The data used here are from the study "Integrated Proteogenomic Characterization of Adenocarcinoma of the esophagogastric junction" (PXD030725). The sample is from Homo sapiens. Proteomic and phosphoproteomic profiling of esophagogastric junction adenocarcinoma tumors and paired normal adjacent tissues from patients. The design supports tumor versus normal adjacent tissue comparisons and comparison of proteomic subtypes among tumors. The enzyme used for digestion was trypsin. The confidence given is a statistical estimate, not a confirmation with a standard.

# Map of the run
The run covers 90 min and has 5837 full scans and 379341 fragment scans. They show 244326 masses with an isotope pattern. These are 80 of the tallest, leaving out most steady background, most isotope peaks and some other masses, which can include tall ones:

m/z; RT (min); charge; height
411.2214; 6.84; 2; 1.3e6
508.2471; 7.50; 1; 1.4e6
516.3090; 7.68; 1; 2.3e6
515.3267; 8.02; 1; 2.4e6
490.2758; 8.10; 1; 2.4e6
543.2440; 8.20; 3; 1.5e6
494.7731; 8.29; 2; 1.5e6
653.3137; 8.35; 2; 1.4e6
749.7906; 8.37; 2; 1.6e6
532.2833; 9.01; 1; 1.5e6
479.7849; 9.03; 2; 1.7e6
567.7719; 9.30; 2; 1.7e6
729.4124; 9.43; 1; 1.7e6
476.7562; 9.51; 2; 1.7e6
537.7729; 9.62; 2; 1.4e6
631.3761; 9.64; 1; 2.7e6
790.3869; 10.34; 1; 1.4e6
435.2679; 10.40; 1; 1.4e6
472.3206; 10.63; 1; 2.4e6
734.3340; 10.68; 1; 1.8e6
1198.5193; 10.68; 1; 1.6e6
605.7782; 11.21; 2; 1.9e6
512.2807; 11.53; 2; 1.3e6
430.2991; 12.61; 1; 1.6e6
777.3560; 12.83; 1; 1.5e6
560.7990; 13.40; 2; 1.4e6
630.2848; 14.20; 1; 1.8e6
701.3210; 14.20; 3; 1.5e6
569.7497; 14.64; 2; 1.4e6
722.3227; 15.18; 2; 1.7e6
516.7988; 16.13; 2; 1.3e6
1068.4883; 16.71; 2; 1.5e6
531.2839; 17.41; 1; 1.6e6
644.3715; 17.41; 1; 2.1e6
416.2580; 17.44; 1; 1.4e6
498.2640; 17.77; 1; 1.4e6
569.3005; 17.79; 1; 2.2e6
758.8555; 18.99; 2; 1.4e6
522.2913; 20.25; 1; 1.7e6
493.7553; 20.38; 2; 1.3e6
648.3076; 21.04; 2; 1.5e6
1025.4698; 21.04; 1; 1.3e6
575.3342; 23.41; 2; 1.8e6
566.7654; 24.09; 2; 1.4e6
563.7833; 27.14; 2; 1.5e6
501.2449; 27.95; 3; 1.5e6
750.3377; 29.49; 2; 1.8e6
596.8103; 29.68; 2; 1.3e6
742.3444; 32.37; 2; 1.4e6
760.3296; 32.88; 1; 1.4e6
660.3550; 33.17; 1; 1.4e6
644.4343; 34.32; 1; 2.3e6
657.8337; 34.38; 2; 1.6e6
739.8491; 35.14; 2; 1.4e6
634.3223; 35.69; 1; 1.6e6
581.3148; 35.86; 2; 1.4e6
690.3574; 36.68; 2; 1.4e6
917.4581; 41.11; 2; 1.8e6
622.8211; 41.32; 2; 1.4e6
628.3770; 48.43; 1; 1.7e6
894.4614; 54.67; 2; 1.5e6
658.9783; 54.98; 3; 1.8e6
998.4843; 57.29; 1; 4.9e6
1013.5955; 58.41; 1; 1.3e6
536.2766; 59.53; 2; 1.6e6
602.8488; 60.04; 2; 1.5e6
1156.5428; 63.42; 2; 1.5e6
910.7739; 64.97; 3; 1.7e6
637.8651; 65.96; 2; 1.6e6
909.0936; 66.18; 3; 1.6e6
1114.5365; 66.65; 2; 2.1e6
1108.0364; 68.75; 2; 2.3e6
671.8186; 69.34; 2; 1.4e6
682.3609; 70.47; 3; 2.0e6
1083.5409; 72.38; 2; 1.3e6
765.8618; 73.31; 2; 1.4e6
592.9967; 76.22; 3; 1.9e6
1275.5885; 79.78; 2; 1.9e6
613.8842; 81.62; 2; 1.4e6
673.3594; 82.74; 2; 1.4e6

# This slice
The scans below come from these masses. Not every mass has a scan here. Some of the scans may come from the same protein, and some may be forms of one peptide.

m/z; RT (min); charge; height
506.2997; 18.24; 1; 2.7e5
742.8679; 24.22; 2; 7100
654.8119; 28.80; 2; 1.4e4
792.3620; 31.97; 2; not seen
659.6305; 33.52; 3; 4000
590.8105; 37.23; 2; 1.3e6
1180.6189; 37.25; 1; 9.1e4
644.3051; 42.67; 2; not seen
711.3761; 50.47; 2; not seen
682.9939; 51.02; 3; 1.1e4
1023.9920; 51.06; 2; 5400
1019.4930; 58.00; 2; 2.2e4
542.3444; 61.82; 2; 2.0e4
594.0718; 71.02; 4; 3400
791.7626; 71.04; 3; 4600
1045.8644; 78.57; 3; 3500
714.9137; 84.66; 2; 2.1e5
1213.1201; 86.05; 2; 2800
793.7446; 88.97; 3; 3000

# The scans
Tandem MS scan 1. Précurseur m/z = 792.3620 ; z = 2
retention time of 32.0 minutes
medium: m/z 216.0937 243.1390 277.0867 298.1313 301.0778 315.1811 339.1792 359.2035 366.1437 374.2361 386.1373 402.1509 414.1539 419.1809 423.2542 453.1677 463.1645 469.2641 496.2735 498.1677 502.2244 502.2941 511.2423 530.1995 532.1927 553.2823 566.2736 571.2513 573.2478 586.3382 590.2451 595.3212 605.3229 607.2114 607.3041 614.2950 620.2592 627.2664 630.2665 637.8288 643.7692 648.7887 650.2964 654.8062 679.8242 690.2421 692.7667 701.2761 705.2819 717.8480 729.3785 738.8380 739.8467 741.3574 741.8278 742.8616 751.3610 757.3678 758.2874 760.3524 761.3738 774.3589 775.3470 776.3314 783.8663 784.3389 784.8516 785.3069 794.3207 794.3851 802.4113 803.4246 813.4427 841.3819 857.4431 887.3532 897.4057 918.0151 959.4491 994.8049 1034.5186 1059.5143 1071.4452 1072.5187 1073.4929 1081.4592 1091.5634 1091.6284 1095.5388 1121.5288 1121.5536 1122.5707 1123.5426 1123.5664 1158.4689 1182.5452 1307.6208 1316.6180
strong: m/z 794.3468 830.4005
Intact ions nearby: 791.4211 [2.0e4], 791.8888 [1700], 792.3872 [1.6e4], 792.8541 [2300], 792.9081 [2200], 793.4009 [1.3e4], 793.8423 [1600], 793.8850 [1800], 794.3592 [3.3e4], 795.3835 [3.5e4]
Peak identities: 374.24 -> y3, 502.29 -> y4, 1034.52 -> y9, 1121.55 -> y10, 1307.62 -> y11, 277.09 -> b2, 463.16 -> b3, 607.21 -> b5, 760.35 -> prec-CH4SO++
Candidate: M[+15.9949]EWSGIC[+57.0215]TTQQVK [90%]
From: General transcription factor 3C polypeptide 4 (GTF3C4, Q9UKN8)

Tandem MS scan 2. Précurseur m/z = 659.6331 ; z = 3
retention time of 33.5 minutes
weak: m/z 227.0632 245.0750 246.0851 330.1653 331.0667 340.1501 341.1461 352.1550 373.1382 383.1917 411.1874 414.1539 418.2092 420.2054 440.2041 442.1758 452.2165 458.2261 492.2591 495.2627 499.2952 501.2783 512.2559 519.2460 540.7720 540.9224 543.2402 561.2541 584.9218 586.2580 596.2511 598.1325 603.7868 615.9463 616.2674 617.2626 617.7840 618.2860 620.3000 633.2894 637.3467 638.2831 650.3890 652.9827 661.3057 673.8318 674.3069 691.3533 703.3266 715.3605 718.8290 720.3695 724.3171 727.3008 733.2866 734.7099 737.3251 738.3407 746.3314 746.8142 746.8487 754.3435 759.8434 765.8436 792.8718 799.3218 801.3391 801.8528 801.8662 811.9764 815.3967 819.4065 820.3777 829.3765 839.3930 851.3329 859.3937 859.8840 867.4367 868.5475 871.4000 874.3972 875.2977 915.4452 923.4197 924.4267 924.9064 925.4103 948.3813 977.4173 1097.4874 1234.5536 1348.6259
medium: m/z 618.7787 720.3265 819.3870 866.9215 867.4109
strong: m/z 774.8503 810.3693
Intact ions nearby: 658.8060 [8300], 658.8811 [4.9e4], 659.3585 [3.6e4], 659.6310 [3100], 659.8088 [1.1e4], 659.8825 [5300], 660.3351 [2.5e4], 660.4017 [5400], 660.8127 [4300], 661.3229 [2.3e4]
Peak identities: 418.21 -> y3, 519.25 -> y4, 633.29 -> y5, 720.33 -> y6, 819.39 -> y7, 1097.49 -> y9, 1234.55 -> y10, 617.78 -> y10++, 674.31 -> y11++, 746.33 -> y13++, 774.85 -> y14++, 810.37 -> y15++, 866.92 -> y16++, 924.43 -> y17++, 245.08 -> b2, 543.24 -> b6, 616.27 -> y5-NH3, 352.16 -> y6-NH3++, 737.33 -> y13-H2O++, 765.84 -> y14-H2O++, 801.87 -> y15-NH3++, 227.06 -> b2-H2O, 340.15 -> b3-H2O, 411.19 -> b4-H2O, 977.42 -> b10-H2O, 330.17 -> a3, 618.29 -> y10++ iso1
Candidate: EDLAGGSLHDYVSNTENR [99%]
From: GTPase IMAP family member 1 (GIMAP1, Q8WWP7)

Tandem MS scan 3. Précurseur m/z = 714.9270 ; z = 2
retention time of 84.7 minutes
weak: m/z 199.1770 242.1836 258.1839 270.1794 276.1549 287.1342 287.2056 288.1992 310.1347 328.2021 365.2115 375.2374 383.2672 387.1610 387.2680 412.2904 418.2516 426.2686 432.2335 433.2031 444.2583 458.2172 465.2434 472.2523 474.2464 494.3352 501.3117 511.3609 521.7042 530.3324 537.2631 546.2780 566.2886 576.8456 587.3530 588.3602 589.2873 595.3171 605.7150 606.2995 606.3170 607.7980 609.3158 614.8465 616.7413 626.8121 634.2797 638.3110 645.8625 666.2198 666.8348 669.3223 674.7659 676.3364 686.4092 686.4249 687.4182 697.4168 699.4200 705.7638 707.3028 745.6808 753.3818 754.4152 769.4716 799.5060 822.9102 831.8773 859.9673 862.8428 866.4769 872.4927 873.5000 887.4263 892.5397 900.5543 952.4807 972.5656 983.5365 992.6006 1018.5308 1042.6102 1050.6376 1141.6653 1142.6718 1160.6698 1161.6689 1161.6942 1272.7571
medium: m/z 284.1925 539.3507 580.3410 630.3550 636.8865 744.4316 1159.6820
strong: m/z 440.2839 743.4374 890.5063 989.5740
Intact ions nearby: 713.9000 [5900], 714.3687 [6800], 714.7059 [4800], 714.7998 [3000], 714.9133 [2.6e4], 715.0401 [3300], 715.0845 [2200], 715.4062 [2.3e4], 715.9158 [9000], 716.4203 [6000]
Peak identities: 288.20 -> y2, 387.27 -> y3, 501.31 -> y4, 630.36 -> y5, 743.44 -> y6, 890.51 -> y7, 989.57 -> y8, 1159.68 -> y9, 580.34 -> y9++, 1272.76 -> y10, 636.89 -> y10++, 270.18 -> b3, 440.28 -> b4, 539.35 -> b5, 686.42 -> b6, 799.51 -> b7, 1141.67 -> b10, 872.49 -> y7-H2O, 972.57 -> y8-NH3, 1142.67 -> y9-NH3, 242.18 -> a3, 412.29 -> a4, 511.36 -> a5, 530.33 -> int LK[+42.0106]VF
Candidate: GVLK[+42.0106]VFLENVIR [90%]
From: Histone H4 (H4C1, P62805)

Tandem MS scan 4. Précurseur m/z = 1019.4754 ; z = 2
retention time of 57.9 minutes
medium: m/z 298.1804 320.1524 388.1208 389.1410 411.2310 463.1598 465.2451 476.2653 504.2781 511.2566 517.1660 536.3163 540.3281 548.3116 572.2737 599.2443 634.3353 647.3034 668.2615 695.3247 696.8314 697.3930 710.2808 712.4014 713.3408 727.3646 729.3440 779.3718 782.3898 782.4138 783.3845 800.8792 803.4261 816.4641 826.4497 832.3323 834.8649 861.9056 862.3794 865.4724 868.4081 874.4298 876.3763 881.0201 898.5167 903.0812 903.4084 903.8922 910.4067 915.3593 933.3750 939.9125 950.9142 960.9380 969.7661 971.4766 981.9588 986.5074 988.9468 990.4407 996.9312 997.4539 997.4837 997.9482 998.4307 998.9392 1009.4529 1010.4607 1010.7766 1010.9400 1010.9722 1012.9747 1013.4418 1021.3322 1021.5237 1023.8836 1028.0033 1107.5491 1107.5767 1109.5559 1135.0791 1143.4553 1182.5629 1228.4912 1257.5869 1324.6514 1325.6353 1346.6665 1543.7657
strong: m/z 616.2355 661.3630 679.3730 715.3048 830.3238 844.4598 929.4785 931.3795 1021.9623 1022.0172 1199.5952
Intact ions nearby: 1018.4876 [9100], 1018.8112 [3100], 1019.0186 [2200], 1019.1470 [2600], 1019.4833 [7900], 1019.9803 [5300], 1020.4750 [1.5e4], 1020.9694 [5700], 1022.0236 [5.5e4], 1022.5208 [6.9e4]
Peak identities: 548.31 -> y5, 782.41 -> y7, 1107.58 -> y10, 388.12 -> b3, 517.17 -> b4, 616.24 -> b5, 715.30 -> b6, 830.32 -> b7, 931.38 -> b8, 1143.46 -> b10, 1010.46 -> prec-H2O++, 1010.97 -> prec-NH3++, 465.25 -> int HVEV, 647.30 -> int PDIFSS
Candidate: C[+47.9847]HVEVVDTPDIFSSQVSK [85%]
From: GTPase IMAP family member 1 (GIMAP1, Q8WWP7)

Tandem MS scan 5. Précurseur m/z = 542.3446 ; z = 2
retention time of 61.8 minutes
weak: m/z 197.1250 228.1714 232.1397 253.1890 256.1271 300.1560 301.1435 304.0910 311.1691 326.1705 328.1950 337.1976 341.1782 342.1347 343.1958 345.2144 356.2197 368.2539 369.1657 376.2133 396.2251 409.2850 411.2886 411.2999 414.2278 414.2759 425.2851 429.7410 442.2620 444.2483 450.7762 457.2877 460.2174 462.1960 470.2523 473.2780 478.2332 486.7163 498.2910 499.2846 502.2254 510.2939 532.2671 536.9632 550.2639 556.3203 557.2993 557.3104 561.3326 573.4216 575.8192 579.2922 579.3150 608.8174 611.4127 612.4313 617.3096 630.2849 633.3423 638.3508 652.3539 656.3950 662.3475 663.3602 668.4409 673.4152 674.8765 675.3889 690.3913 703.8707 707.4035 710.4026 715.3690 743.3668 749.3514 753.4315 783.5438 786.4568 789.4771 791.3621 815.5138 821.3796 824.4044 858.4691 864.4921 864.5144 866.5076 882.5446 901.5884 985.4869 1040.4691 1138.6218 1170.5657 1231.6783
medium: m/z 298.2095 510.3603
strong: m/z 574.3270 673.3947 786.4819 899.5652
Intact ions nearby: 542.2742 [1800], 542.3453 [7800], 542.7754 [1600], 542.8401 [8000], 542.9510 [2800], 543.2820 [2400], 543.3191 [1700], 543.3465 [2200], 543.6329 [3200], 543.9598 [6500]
Peak identities: 232.14 -> y2, 473.28 -> y4, 574.33 -> y5, 673.39 -> y6, 337.20 -> y6++, 786.48 -> y7, 899.57 -> y8, 298.21 -> b3, 411.30 -> b4, 510.36 -> b5, 611.41 -> b6, 328.20 -> y3-NH3, 556.32 -> y5-H2O, 557.30 -> y5-NH3, 882.54 -> y8-NH3, 343.20 -> int TQL, 442.26 -> int LVTQ
Candidate: ALLLVTQLGR [99%]
From: GTPase IMAP family member 1 (GIMAP1, Q8WWP7)

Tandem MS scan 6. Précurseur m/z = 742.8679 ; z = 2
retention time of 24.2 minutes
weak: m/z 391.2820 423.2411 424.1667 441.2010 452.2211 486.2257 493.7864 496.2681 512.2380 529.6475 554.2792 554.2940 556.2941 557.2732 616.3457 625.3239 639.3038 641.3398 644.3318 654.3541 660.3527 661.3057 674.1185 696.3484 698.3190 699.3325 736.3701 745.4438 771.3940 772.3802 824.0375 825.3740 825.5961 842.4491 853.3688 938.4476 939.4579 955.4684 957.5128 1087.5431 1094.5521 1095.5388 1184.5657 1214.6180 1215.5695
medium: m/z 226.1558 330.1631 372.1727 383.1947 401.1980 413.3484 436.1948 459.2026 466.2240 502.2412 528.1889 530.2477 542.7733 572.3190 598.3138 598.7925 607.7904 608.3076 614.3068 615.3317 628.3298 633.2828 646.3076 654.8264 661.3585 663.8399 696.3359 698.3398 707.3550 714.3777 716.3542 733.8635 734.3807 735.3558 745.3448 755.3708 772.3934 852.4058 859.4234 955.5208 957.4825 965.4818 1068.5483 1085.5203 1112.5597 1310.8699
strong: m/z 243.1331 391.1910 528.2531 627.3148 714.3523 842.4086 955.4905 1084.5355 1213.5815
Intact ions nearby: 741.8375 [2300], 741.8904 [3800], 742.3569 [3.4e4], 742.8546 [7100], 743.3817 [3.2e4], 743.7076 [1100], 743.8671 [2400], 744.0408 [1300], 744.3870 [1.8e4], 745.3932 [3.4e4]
Peak identities: 391.19 -> y3, 528.25 -> y4, 627.31 -> y5, 714.35 -> y6, 842.41 -> y7, 955.49 -> y8, 1084.54 -> y9, 542.77 -> y9++, 1213.58 -> y10, 663.84 -> y11++, 707.36 -> y12++, 401.20 -> b4, 530.25 -> b5, 771.39 -> b7, 957.48 -> b9, 1094.55 -> b10, 696.35 -> y6-H2O, 825.37 -> y7-NH3, 598.79 -> y10-NH3++, 654.83 -> y11-H2O++, 698.34 -> y12-H2O++, 383.19 -> b4-H2O, 512.24 -> b5-H2O, 625.32 -> b6-H2O, 733.86 -> prec-H2O++, 243.13 -> int LE, 330.16 -> int SLE
Candidate: ASLEELQSVHSER [99%]
From: Histone deacetylase 7 (HDAC7, Q8WUI4)

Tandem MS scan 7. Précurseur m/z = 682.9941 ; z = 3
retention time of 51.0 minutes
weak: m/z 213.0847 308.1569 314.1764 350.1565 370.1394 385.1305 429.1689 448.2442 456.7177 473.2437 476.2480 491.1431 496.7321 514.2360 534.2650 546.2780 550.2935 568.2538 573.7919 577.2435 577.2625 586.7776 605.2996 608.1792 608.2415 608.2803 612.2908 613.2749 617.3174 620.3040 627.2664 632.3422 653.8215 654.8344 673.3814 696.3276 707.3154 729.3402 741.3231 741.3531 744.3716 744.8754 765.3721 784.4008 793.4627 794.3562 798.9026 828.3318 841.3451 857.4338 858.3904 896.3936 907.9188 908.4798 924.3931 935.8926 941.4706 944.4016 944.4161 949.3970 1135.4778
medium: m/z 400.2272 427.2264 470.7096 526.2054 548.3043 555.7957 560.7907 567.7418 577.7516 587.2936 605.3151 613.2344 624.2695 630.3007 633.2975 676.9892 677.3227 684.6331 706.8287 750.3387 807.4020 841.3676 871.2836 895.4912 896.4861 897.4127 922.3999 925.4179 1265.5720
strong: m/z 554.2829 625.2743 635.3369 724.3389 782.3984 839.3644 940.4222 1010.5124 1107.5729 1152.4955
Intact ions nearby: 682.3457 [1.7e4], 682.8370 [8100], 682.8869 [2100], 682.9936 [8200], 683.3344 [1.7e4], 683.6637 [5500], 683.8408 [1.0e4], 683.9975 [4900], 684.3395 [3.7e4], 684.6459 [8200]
Against scan 4, this peptide measures about 9.02 Da heavier. Recurring here: scan 4's y5, y7 and y10. Moved by the same mass: scan 4's b5 to 625.27, b6 to 724.34, b7 to 839.36, b8 to 940.42, b10 to 1152.50.
Peak identities: 548.30 -> y5, 635.34 -> y6, 782.40 -> y7, 895.49 -> y8, 448.24 -> y8++, 1010.51 -> y9, 1107.57 -> y10, 554.28 -> y10++, 526.21 -> b4, 625.27 -> b5, 724.34 -> b6, 839.36 -> b7, 940.42 -> b8, 470.71 -> b8++, 1152.50 -> b10, 1265.57 -> b11, 633.30 -> b11++, 706.83 -> b12++, 750.34 -> b13++, 617.32 -> y6-H2O, 765.37 -> y7-NH3, 653.82 -> y12-NH3++, 922.40 -> b8-H2O, 567.74 -> b10-H2O++, 741.35 -> b13-H2O++, 676.99 -> prec-H2O+++, 677.32 -> prec-NH3+++, 213.08 -> int PD
Candidate: C[+57.0215]HVEVVDTPDIFSSQVSK [99%]
From: GTPase IMAP family member 1 (GIMAP1, Q8WWP7)

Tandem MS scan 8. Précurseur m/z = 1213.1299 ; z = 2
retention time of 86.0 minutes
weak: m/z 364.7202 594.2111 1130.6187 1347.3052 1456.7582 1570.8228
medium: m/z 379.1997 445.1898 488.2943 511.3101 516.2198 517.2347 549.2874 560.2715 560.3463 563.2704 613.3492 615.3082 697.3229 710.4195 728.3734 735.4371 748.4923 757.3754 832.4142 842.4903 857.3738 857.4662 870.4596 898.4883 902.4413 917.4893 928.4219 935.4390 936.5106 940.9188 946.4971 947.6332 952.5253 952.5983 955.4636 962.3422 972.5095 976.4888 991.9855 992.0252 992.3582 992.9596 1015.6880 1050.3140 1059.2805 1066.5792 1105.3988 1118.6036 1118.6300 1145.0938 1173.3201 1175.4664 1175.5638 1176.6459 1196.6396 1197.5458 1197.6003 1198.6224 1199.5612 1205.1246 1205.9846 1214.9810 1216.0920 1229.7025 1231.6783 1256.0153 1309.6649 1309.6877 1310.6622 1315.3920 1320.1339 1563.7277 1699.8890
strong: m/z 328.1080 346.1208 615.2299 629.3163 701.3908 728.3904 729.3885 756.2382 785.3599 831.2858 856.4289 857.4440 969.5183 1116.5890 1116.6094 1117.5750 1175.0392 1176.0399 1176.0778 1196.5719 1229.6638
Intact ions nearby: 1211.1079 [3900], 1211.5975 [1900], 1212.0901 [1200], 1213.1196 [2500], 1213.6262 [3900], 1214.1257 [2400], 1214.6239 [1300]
Peak identities: 785.36 -> y6, 1196.57 -> y11, 1309.66 -> y12, 346.12 -> b3, 445.19 -> b4, 516.22 -> b5, 629.32 -> b6, 728.39 -> b7, 856.43 -> b8, 969.52 -> b9, 1116.59 -> b10, 1229.66 -> b11, 946.50 -> y17-H2O++, 328.11 -> b3-H2O, 1309.69 -> b12-NH3, 1310.66 -> y12 iso1
Candidate: SEEVALVQLFLPTAAAYTC[+57.0215]VSR [90%]
From: V-type proton ATPase 116 kDa subunit a 3 (TCIRG1, Q13488)

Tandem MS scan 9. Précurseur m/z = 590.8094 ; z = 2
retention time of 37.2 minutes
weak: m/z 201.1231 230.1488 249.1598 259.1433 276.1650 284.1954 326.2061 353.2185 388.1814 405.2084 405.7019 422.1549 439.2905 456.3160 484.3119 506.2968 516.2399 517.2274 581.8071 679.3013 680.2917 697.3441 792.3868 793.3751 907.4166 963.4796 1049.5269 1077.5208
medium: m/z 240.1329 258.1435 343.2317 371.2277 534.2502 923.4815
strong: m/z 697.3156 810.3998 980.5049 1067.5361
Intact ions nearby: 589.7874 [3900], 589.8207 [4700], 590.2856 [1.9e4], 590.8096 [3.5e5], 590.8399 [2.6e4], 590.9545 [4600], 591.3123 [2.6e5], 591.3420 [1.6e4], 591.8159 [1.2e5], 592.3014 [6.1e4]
Peak identities: 276.17 -> y2, 405.21 -> y3, 534.25 -> y4, 697.32 -> y5, 810.40 -> y6, 405.70 -> y6++, 923.48 -> y7, 980.50 -> y8, 1067.54 -> y9, 201.12 -> b2, 258.14 -> b3, 371.23 -> b4, 484.31 -> b5, 388.18 -> y3-NH3, 516.24 -> y4-H2O, 517.23 -> y4-NH3, 679.30 -> y5-H2O, 680.29 -> y5-NH3, 792.39 -> y6-H2O, 793.38 -> y6-NH3, 963.48 -> y8-NH3, 1049.53 -> y9-H2O, 240.13 -> b3-H2O, 353.22 -> b4-H2O, 230.15 -> a3, 343.23 -> a4, 456.32 -> a5, 581.81 -> prec-H2O++, 284.20 -> int GLI, 422.15 -> int YEE
Candidate: ISGLIYEETR [99%]
From: Histone H4 (H4C1, P62805)

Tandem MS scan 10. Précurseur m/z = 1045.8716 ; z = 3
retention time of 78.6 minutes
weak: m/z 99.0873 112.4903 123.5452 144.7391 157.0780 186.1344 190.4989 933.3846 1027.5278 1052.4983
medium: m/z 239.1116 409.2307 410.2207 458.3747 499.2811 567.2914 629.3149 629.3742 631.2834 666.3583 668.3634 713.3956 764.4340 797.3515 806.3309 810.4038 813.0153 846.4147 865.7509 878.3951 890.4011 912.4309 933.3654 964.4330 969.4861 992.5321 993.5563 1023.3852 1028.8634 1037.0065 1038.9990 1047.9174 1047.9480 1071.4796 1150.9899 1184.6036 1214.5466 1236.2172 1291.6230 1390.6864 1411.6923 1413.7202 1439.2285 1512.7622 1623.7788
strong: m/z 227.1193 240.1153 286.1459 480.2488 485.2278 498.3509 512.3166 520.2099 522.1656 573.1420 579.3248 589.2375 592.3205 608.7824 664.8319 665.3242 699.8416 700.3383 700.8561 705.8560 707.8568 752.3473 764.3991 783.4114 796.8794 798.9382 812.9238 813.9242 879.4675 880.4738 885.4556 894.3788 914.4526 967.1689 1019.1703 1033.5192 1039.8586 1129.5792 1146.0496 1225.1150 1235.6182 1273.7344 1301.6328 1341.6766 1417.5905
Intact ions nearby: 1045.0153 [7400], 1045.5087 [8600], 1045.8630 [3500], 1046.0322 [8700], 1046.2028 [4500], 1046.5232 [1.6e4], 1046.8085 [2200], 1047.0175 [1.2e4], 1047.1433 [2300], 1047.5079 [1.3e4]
Peak identities: none made
Candidate: no reliable match

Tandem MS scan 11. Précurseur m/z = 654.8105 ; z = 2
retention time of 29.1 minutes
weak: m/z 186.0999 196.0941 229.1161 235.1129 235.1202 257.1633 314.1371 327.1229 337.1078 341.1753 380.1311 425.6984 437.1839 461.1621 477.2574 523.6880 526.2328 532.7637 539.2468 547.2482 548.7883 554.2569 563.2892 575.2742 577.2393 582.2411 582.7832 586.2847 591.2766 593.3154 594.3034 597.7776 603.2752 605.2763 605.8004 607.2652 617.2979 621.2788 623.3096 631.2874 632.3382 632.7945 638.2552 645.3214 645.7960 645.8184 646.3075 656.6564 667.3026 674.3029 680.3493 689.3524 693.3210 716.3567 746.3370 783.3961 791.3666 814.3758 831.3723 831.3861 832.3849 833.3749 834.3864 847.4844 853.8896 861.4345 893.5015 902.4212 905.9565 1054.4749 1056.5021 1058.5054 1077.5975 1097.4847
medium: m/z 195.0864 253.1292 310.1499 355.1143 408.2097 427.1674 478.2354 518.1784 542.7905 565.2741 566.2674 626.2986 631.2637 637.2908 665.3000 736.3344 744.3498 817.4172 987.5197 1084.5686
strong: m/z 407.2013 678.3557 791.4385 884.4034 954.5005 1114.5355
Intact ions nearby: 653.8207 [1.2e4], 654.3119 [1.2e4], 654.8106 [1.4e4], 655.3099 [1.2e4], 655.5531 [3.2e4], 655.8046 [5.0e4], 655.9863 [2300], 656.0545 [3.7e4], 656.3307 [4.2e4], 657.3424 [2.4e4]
Peak identities: 253.13 -> y2, 310.15 -> y3, 407.20 -> y4, 478.24 -> y5, 565.27 -> y6, 678.36 -> y7, 791.44 -> y8, 954.50 -> y9, 1114.54 -> y10, 626.30 -> y11++, 195.09 -> b2, 355.11 -> b3, 518.18 -> b4, 631.26 -> b5, 744.35 -> b6, 831.39 -> b7, 902.42 -> b8, 1056.50 -> b10, 235.12 -> y2-H2O, 617.30 -> y11-H2O++, 337.11 -> b3-H2O, 884.40 -> b8-H2O, 327.12 -> a3, 716.36 -> a6, 645.80 -> prec-H2O++, 646.31 -> prec-NH3++, 437.18 -> int C[+57.0215]YL, 461.16 -> int HC[+57.0215]Y, 832.38 -> b7 iso1
Candidate: GHC[+57.0215]YLLSAPGPH [99%]
From: GTPase IMAP family member 1 (GIMAP1, Q8WWP7)

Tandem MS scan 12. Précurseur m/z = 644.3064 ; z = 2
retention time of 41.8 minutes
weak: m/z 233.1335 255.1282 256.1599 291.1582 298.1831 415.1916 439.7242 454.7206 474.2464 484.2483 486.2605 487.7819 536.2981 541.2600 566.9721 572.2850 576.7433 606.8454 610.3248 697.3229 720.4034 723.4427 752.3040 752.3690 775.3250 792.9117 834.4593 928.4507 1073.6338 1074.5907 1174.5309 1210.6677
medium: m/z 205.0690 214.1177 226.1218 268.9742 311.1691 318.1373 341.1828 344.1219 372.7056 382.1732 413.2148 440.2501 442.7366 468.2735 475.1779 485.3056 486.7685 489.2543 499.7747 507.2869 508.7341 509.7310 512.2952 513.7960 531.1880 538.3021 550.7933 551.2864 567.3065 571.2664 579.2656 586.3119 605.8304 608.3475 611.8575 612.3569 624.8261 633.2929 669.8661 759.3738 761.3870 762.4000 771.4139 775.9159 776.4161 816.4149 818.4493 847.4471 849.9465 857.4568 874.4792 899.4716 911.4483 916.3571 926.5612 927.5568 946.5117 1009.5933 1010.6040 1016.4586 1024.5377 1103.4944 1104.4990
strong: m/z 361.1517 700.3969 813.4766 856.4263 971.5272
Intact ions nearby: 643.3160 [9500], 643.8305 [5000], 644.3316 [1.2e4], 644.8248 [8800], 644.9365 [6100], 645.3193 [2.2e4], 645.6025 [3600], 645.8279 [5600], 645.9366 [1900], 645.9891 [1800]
Peak identities: 759.37 -> y6, 856.43 -> y7, 508.73 -> y8++, 1103.49 -> y9, 1174.53 -> y10, 1016.46 -> b9, 579.27 -> y10-NH3++, 1104.50 -> y9 iso1
Candidate: LASC[+57.0215]PDSWVPR [90%]
From: Histone deacetylase 7 (HDAC7, Q8WUI4)

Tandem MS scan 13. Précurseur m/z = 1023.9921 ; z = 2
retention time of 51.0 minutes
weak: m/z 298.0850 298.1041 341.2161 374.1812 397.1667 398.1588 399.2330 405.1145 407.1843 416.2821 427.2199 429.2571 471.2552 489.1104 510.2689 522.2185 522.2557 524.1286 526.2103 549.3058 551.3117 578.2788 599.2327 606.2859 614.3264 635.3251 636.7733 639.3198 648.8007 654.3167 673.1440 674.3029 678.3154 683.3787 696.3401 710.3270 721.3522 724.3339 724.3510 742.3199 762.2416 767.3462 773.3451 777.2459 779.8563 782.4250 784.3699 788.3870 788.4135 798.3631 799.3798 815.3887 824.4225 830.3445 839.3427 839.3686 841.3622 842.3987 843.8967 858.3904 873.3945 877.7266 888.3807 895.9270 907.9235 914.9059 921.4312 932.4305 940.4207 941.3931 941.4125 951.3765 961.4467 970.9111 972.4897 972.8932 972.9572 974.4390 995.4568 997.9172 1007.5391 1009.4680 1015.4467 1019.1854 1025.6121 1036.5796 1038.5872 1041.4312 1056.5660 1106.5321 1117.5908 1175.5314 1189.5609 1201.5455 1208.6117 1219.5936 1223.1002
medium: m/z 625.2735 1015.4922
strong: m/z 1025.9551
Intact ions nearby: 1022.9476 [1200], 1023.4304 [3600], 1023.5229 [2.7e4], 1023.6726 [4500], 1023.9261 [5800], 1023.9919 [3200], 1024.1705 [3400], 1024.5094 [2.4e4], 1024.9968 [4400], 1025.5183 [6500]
The same neutral mass as scan 7, at another charge and at about the same time. Recurring here: scan 7's b4, b5, b6, b7, b8 and y6.
Peak identities: 635.33 -> y6, 1208.61 -> y11, 397.17 -> b3, 526.21 -> b4, 625.27 -> b5, 724.35 -> b6, 839.37 -> b7, 940.42 -> b8, 1015.49 -> prec-NH3++
Candidate: C[+57.0215]HVEVVDTPDIFSSQVSK [90%]
From: GTPase IMAP family member 1 (GIMAP1, Q8WWP7)

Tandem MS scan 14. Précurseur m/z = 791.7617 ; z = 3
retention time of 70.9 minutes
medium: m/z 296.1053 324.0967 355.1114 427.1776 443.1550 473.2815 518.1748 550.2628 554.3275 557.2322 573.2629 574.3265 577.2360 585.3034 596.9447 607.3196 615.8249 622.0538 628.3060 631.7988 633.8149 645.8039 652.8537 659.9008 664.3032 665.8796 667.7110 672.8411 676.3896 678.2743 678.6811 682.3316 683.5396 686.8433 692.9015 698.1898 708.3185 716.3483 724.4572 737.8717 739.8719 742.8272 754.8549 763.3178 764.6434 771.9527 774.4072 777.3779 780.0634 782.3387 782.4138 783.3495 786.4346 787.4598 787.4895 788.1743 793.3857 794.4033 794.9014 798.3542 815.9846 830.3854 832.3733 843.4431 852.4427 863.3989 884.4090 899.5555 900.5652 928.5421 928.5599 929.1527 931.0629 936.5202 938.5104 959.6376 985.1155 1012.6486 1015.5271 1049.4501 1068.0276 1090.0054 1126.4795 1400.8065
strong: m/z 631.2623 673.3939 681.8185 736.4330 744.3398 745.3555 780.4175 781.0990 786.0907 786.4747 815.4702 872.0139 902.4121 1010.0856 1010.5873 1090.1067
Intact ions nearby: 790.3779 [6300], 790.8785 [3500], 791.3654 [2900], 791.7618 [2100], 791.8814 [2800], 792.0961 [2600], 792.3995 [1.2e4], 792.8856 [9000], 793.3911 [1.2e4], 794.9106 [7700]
Relative to scan 11, this peptide measures about 1064.66 Da heavier. Shared peaks include scan 11's b3, b4, b5, b6 and b8.
Peak identities: 473.28 -> y4, 574.33 -> y5, 673.39 -> y6, 786.47 -> y7, 899.56 -> y8, 1012.65 -> y9, 736.43 -> y14++, 771.95 -> y15++, 815.47 -> y16++, 872.01 -> y17++, 928.56 -> y18++, 1010.09 -> y19++, 1090.11 -> y20++, 355.11 -> b3, 518.17 -> b4, 631.26 -> b5, 744.34 -> b6, 902.41 -> b8, 645.80 -> b12++, 737.87 -> b14++, 794.40 -> b15++, 884.41 -> b8-H2O, 716.35 -> a6, 786.09 -> prec-NH3+++, 296.11 -> int C[+57.0215]Y-CO, 324.10 -> int C[+57.0215]Y, 550.26 -> int C[+57.0215]YLL, 794.90 -> b15++ iso1, 1010.59 -> y19++ iso1
Candidate: GHC[+57.0215]YLLSAPGPHALLLVTQLGR [99%]
From: GTPase IMAP family member 1 (GIMAP1, Q8WWP7)

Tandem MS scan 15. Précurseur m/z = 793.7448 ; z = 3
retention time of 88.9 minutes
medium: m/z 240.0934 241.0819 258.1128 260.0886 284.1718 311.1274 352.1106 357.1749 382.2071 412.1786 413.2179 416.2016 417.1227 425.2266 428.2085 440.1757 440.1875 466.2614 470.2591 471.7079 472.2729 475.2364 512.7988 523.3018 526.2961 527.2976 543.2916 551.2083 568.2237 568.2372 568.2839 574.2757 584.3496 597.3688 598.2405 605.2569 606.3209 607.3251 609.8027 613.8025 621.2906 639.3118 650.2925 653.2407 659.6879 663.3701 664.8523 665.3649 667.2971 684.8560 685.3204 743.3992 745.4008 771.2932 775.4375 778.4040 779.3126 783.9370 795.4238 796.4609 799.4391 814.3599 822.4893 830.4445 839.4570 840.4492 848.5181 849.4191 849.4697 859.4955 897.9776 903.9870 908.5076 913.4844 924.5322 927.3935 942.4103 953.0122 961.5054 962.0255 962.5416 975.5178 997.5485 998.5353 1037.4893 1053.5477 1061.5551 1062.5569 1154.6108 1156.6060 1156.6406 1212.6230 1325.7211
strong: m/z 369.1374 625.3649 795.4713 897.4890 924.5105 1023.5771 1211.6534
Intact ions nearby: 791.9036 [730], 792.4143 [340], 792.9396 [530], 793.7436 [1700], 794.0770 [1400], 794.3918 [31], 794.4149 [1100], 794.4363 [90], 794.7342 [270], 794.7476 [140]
Peak identities: 284.17 -> y2, 413.22 -> y3, 526.30 -> y4, 625.36 -> y5, 795.47 -> y7, 924.51 -> y8, 1023.58 -> y9, 1154.61 -> y10, 1211.65 -> y11, 606.32 -> y11++, 897.49 -> y16++, 961.51 -> y17++, 1061.56 -> y19++, 258.11 -> b2, 685.32 -> b6, 814.36 -> b7, 942.41 -> b8, 839.46 -> y15-NH3++, 953.01 -> y17-NH3++, 240.09 -> b2-H2O, 241.08 -> b2-NH3, 369.14 -> b3-H2O, 440.18 -> b4-H2O, 568.24 -> b5-H2O, 667.30 -> b6-H2O, 1037.49 -> b9-H2O, 357.17 -> int QVE, 470.26 -> int VEQL
Candidate: EQEAQVEQLLGMVEGLVLEHK [99%]
From: GTPase IMAP family member 1 (GIMAP1, Q8WWP7)

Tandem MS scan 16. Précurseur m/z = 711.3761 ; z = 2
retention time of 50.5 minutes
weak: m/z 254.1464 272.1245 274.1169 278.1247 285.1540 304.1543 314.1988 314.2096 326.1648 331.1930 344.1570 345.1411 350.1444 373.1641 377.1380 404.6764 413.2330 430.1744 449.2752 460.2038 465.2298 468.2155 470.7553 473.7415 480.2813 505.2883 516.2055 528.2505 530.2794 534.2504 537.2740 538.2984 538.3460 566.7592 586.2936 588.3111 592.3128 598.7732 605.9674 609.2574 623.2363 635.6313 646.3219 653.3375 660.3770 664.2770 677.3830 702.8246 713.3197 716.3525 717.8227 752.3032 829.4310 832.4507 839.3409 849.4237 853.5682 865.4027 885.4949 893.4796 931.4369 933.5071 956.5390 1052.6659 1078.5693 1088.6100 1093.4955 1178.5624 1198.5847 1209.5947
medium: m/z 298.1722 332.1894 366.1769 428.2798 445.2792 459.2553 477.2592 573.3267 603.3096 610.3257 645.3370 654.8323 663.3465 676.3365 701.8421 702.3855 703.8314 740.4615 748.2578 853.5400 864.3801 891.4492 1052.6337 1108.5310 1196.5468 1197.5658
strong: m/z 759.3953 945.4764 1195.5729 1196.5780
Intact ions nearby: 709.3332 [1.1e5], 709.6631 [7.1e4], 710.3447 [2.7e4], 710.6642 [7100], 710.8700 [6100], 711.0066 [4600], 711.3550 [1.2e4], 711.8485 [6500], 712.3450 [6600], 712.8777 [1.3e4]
Peak identities: 332.19 -> y3, 445.28 -> y4, 573.33 -> y5, 702.39 -> y6, 759.40 -> y7, 945.48 -> y8, 1108.53 -> y9, 1195.57 -> y10, 654.83 -> y11++, 314.21 -> b3, 663.35 -> b5, 849.42 -> b7, 1178.56 -> y10-NH3, 646.32 -> y11-NH3++, 459.26 -> b4-H2O, 645.34 -> b5-H2O, 1196.58 -> y10 iso1
Candidate: LISYWGEQIGQK [99%]
From: V-type proton ATPase 116 kDa subunit a 3 (TCIRG1, Q13488)

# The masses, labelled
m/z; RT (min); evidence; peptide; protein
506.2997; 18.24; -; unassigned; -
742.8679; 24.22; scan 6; ASLEELQSVHSER; HDAC7
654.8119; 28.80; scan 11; GHC[+57.0215]YLLSAPGPH; GIMAP1
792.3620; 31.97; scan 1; M[+15.9949]EWSGIC[+57.0215]TTQQVK; GTF3C4
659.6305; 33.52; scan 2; EDLAGGSLHDYVSNTENR; GIMAP1
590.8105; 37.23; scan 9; ISGLIYEETR; H4C1
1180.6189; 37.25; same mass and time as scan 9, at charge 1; ISGLIYEETR; H4C1
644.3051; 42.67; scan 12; LASC[+57.0215]PDSWVPR; HDAC7
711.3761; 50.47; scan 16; LISYWGEQIGQK; TCIRG1
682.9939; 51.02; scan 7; C[+57.0215]HVEVVDTPDIFSSQVSK; GIMAP1
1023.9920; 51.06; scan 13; C[+57.0215]HVEVVDTPDIFSSQVSK; GIMAP1
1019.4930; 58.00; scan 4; C[+47.9847]HVEVVDTPDIFSSQVSK; GIMAP1
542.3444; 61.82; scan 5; ALLLVTQLGR; GIMAP1
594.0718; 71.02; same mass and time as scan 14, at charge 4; GHC[+57.0215]YLLSAPGPHALLLVTQLGR; GIMAP1
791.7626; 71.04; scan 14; GHC[+57.0215]YLLSAPGPHALLLVTQLGR; GIMAP1
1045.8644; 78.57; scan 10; unassigned; -
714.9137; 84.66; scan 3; GVLK[+42.0106]VFLENVIR; H4C1
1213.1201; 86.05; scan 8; SEEVALVQLFLPTAAAYTC[+57.0215]VSR; TCIRG1
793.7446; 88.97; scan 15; EQEAQVEQLLGMVEGLVLEHK; GIMAP1

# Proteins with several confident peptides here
- Scans 2, 4, 5, 7, 11, 13, 14 and 15: 6 peptides of GTPase IMAP family member 1 (GIMAP1, Q8WWP7). These scans cover residues 76-93, 102-123, 155-172 and 196-216 of its 306 residues.
- Scans 3 and 9: 2 peptides of Histone H4 (H4C1, P62805). These scans cover residues 47-68 of its 103 residues.
- Scans 6 and 12: 2 peptides of Histone deacetylase 7 (HDAC7, Q8WUI4). These scans cover residues 572-584 and 901-911 of its 952 residues.
- Scans 8 and 16: 2 peptides of V-type proton ATPase 116 kDa subunit a 3 (TCIRG1, Q13488). These scans cover residues 7-28 and 220-231 of its 830 residues.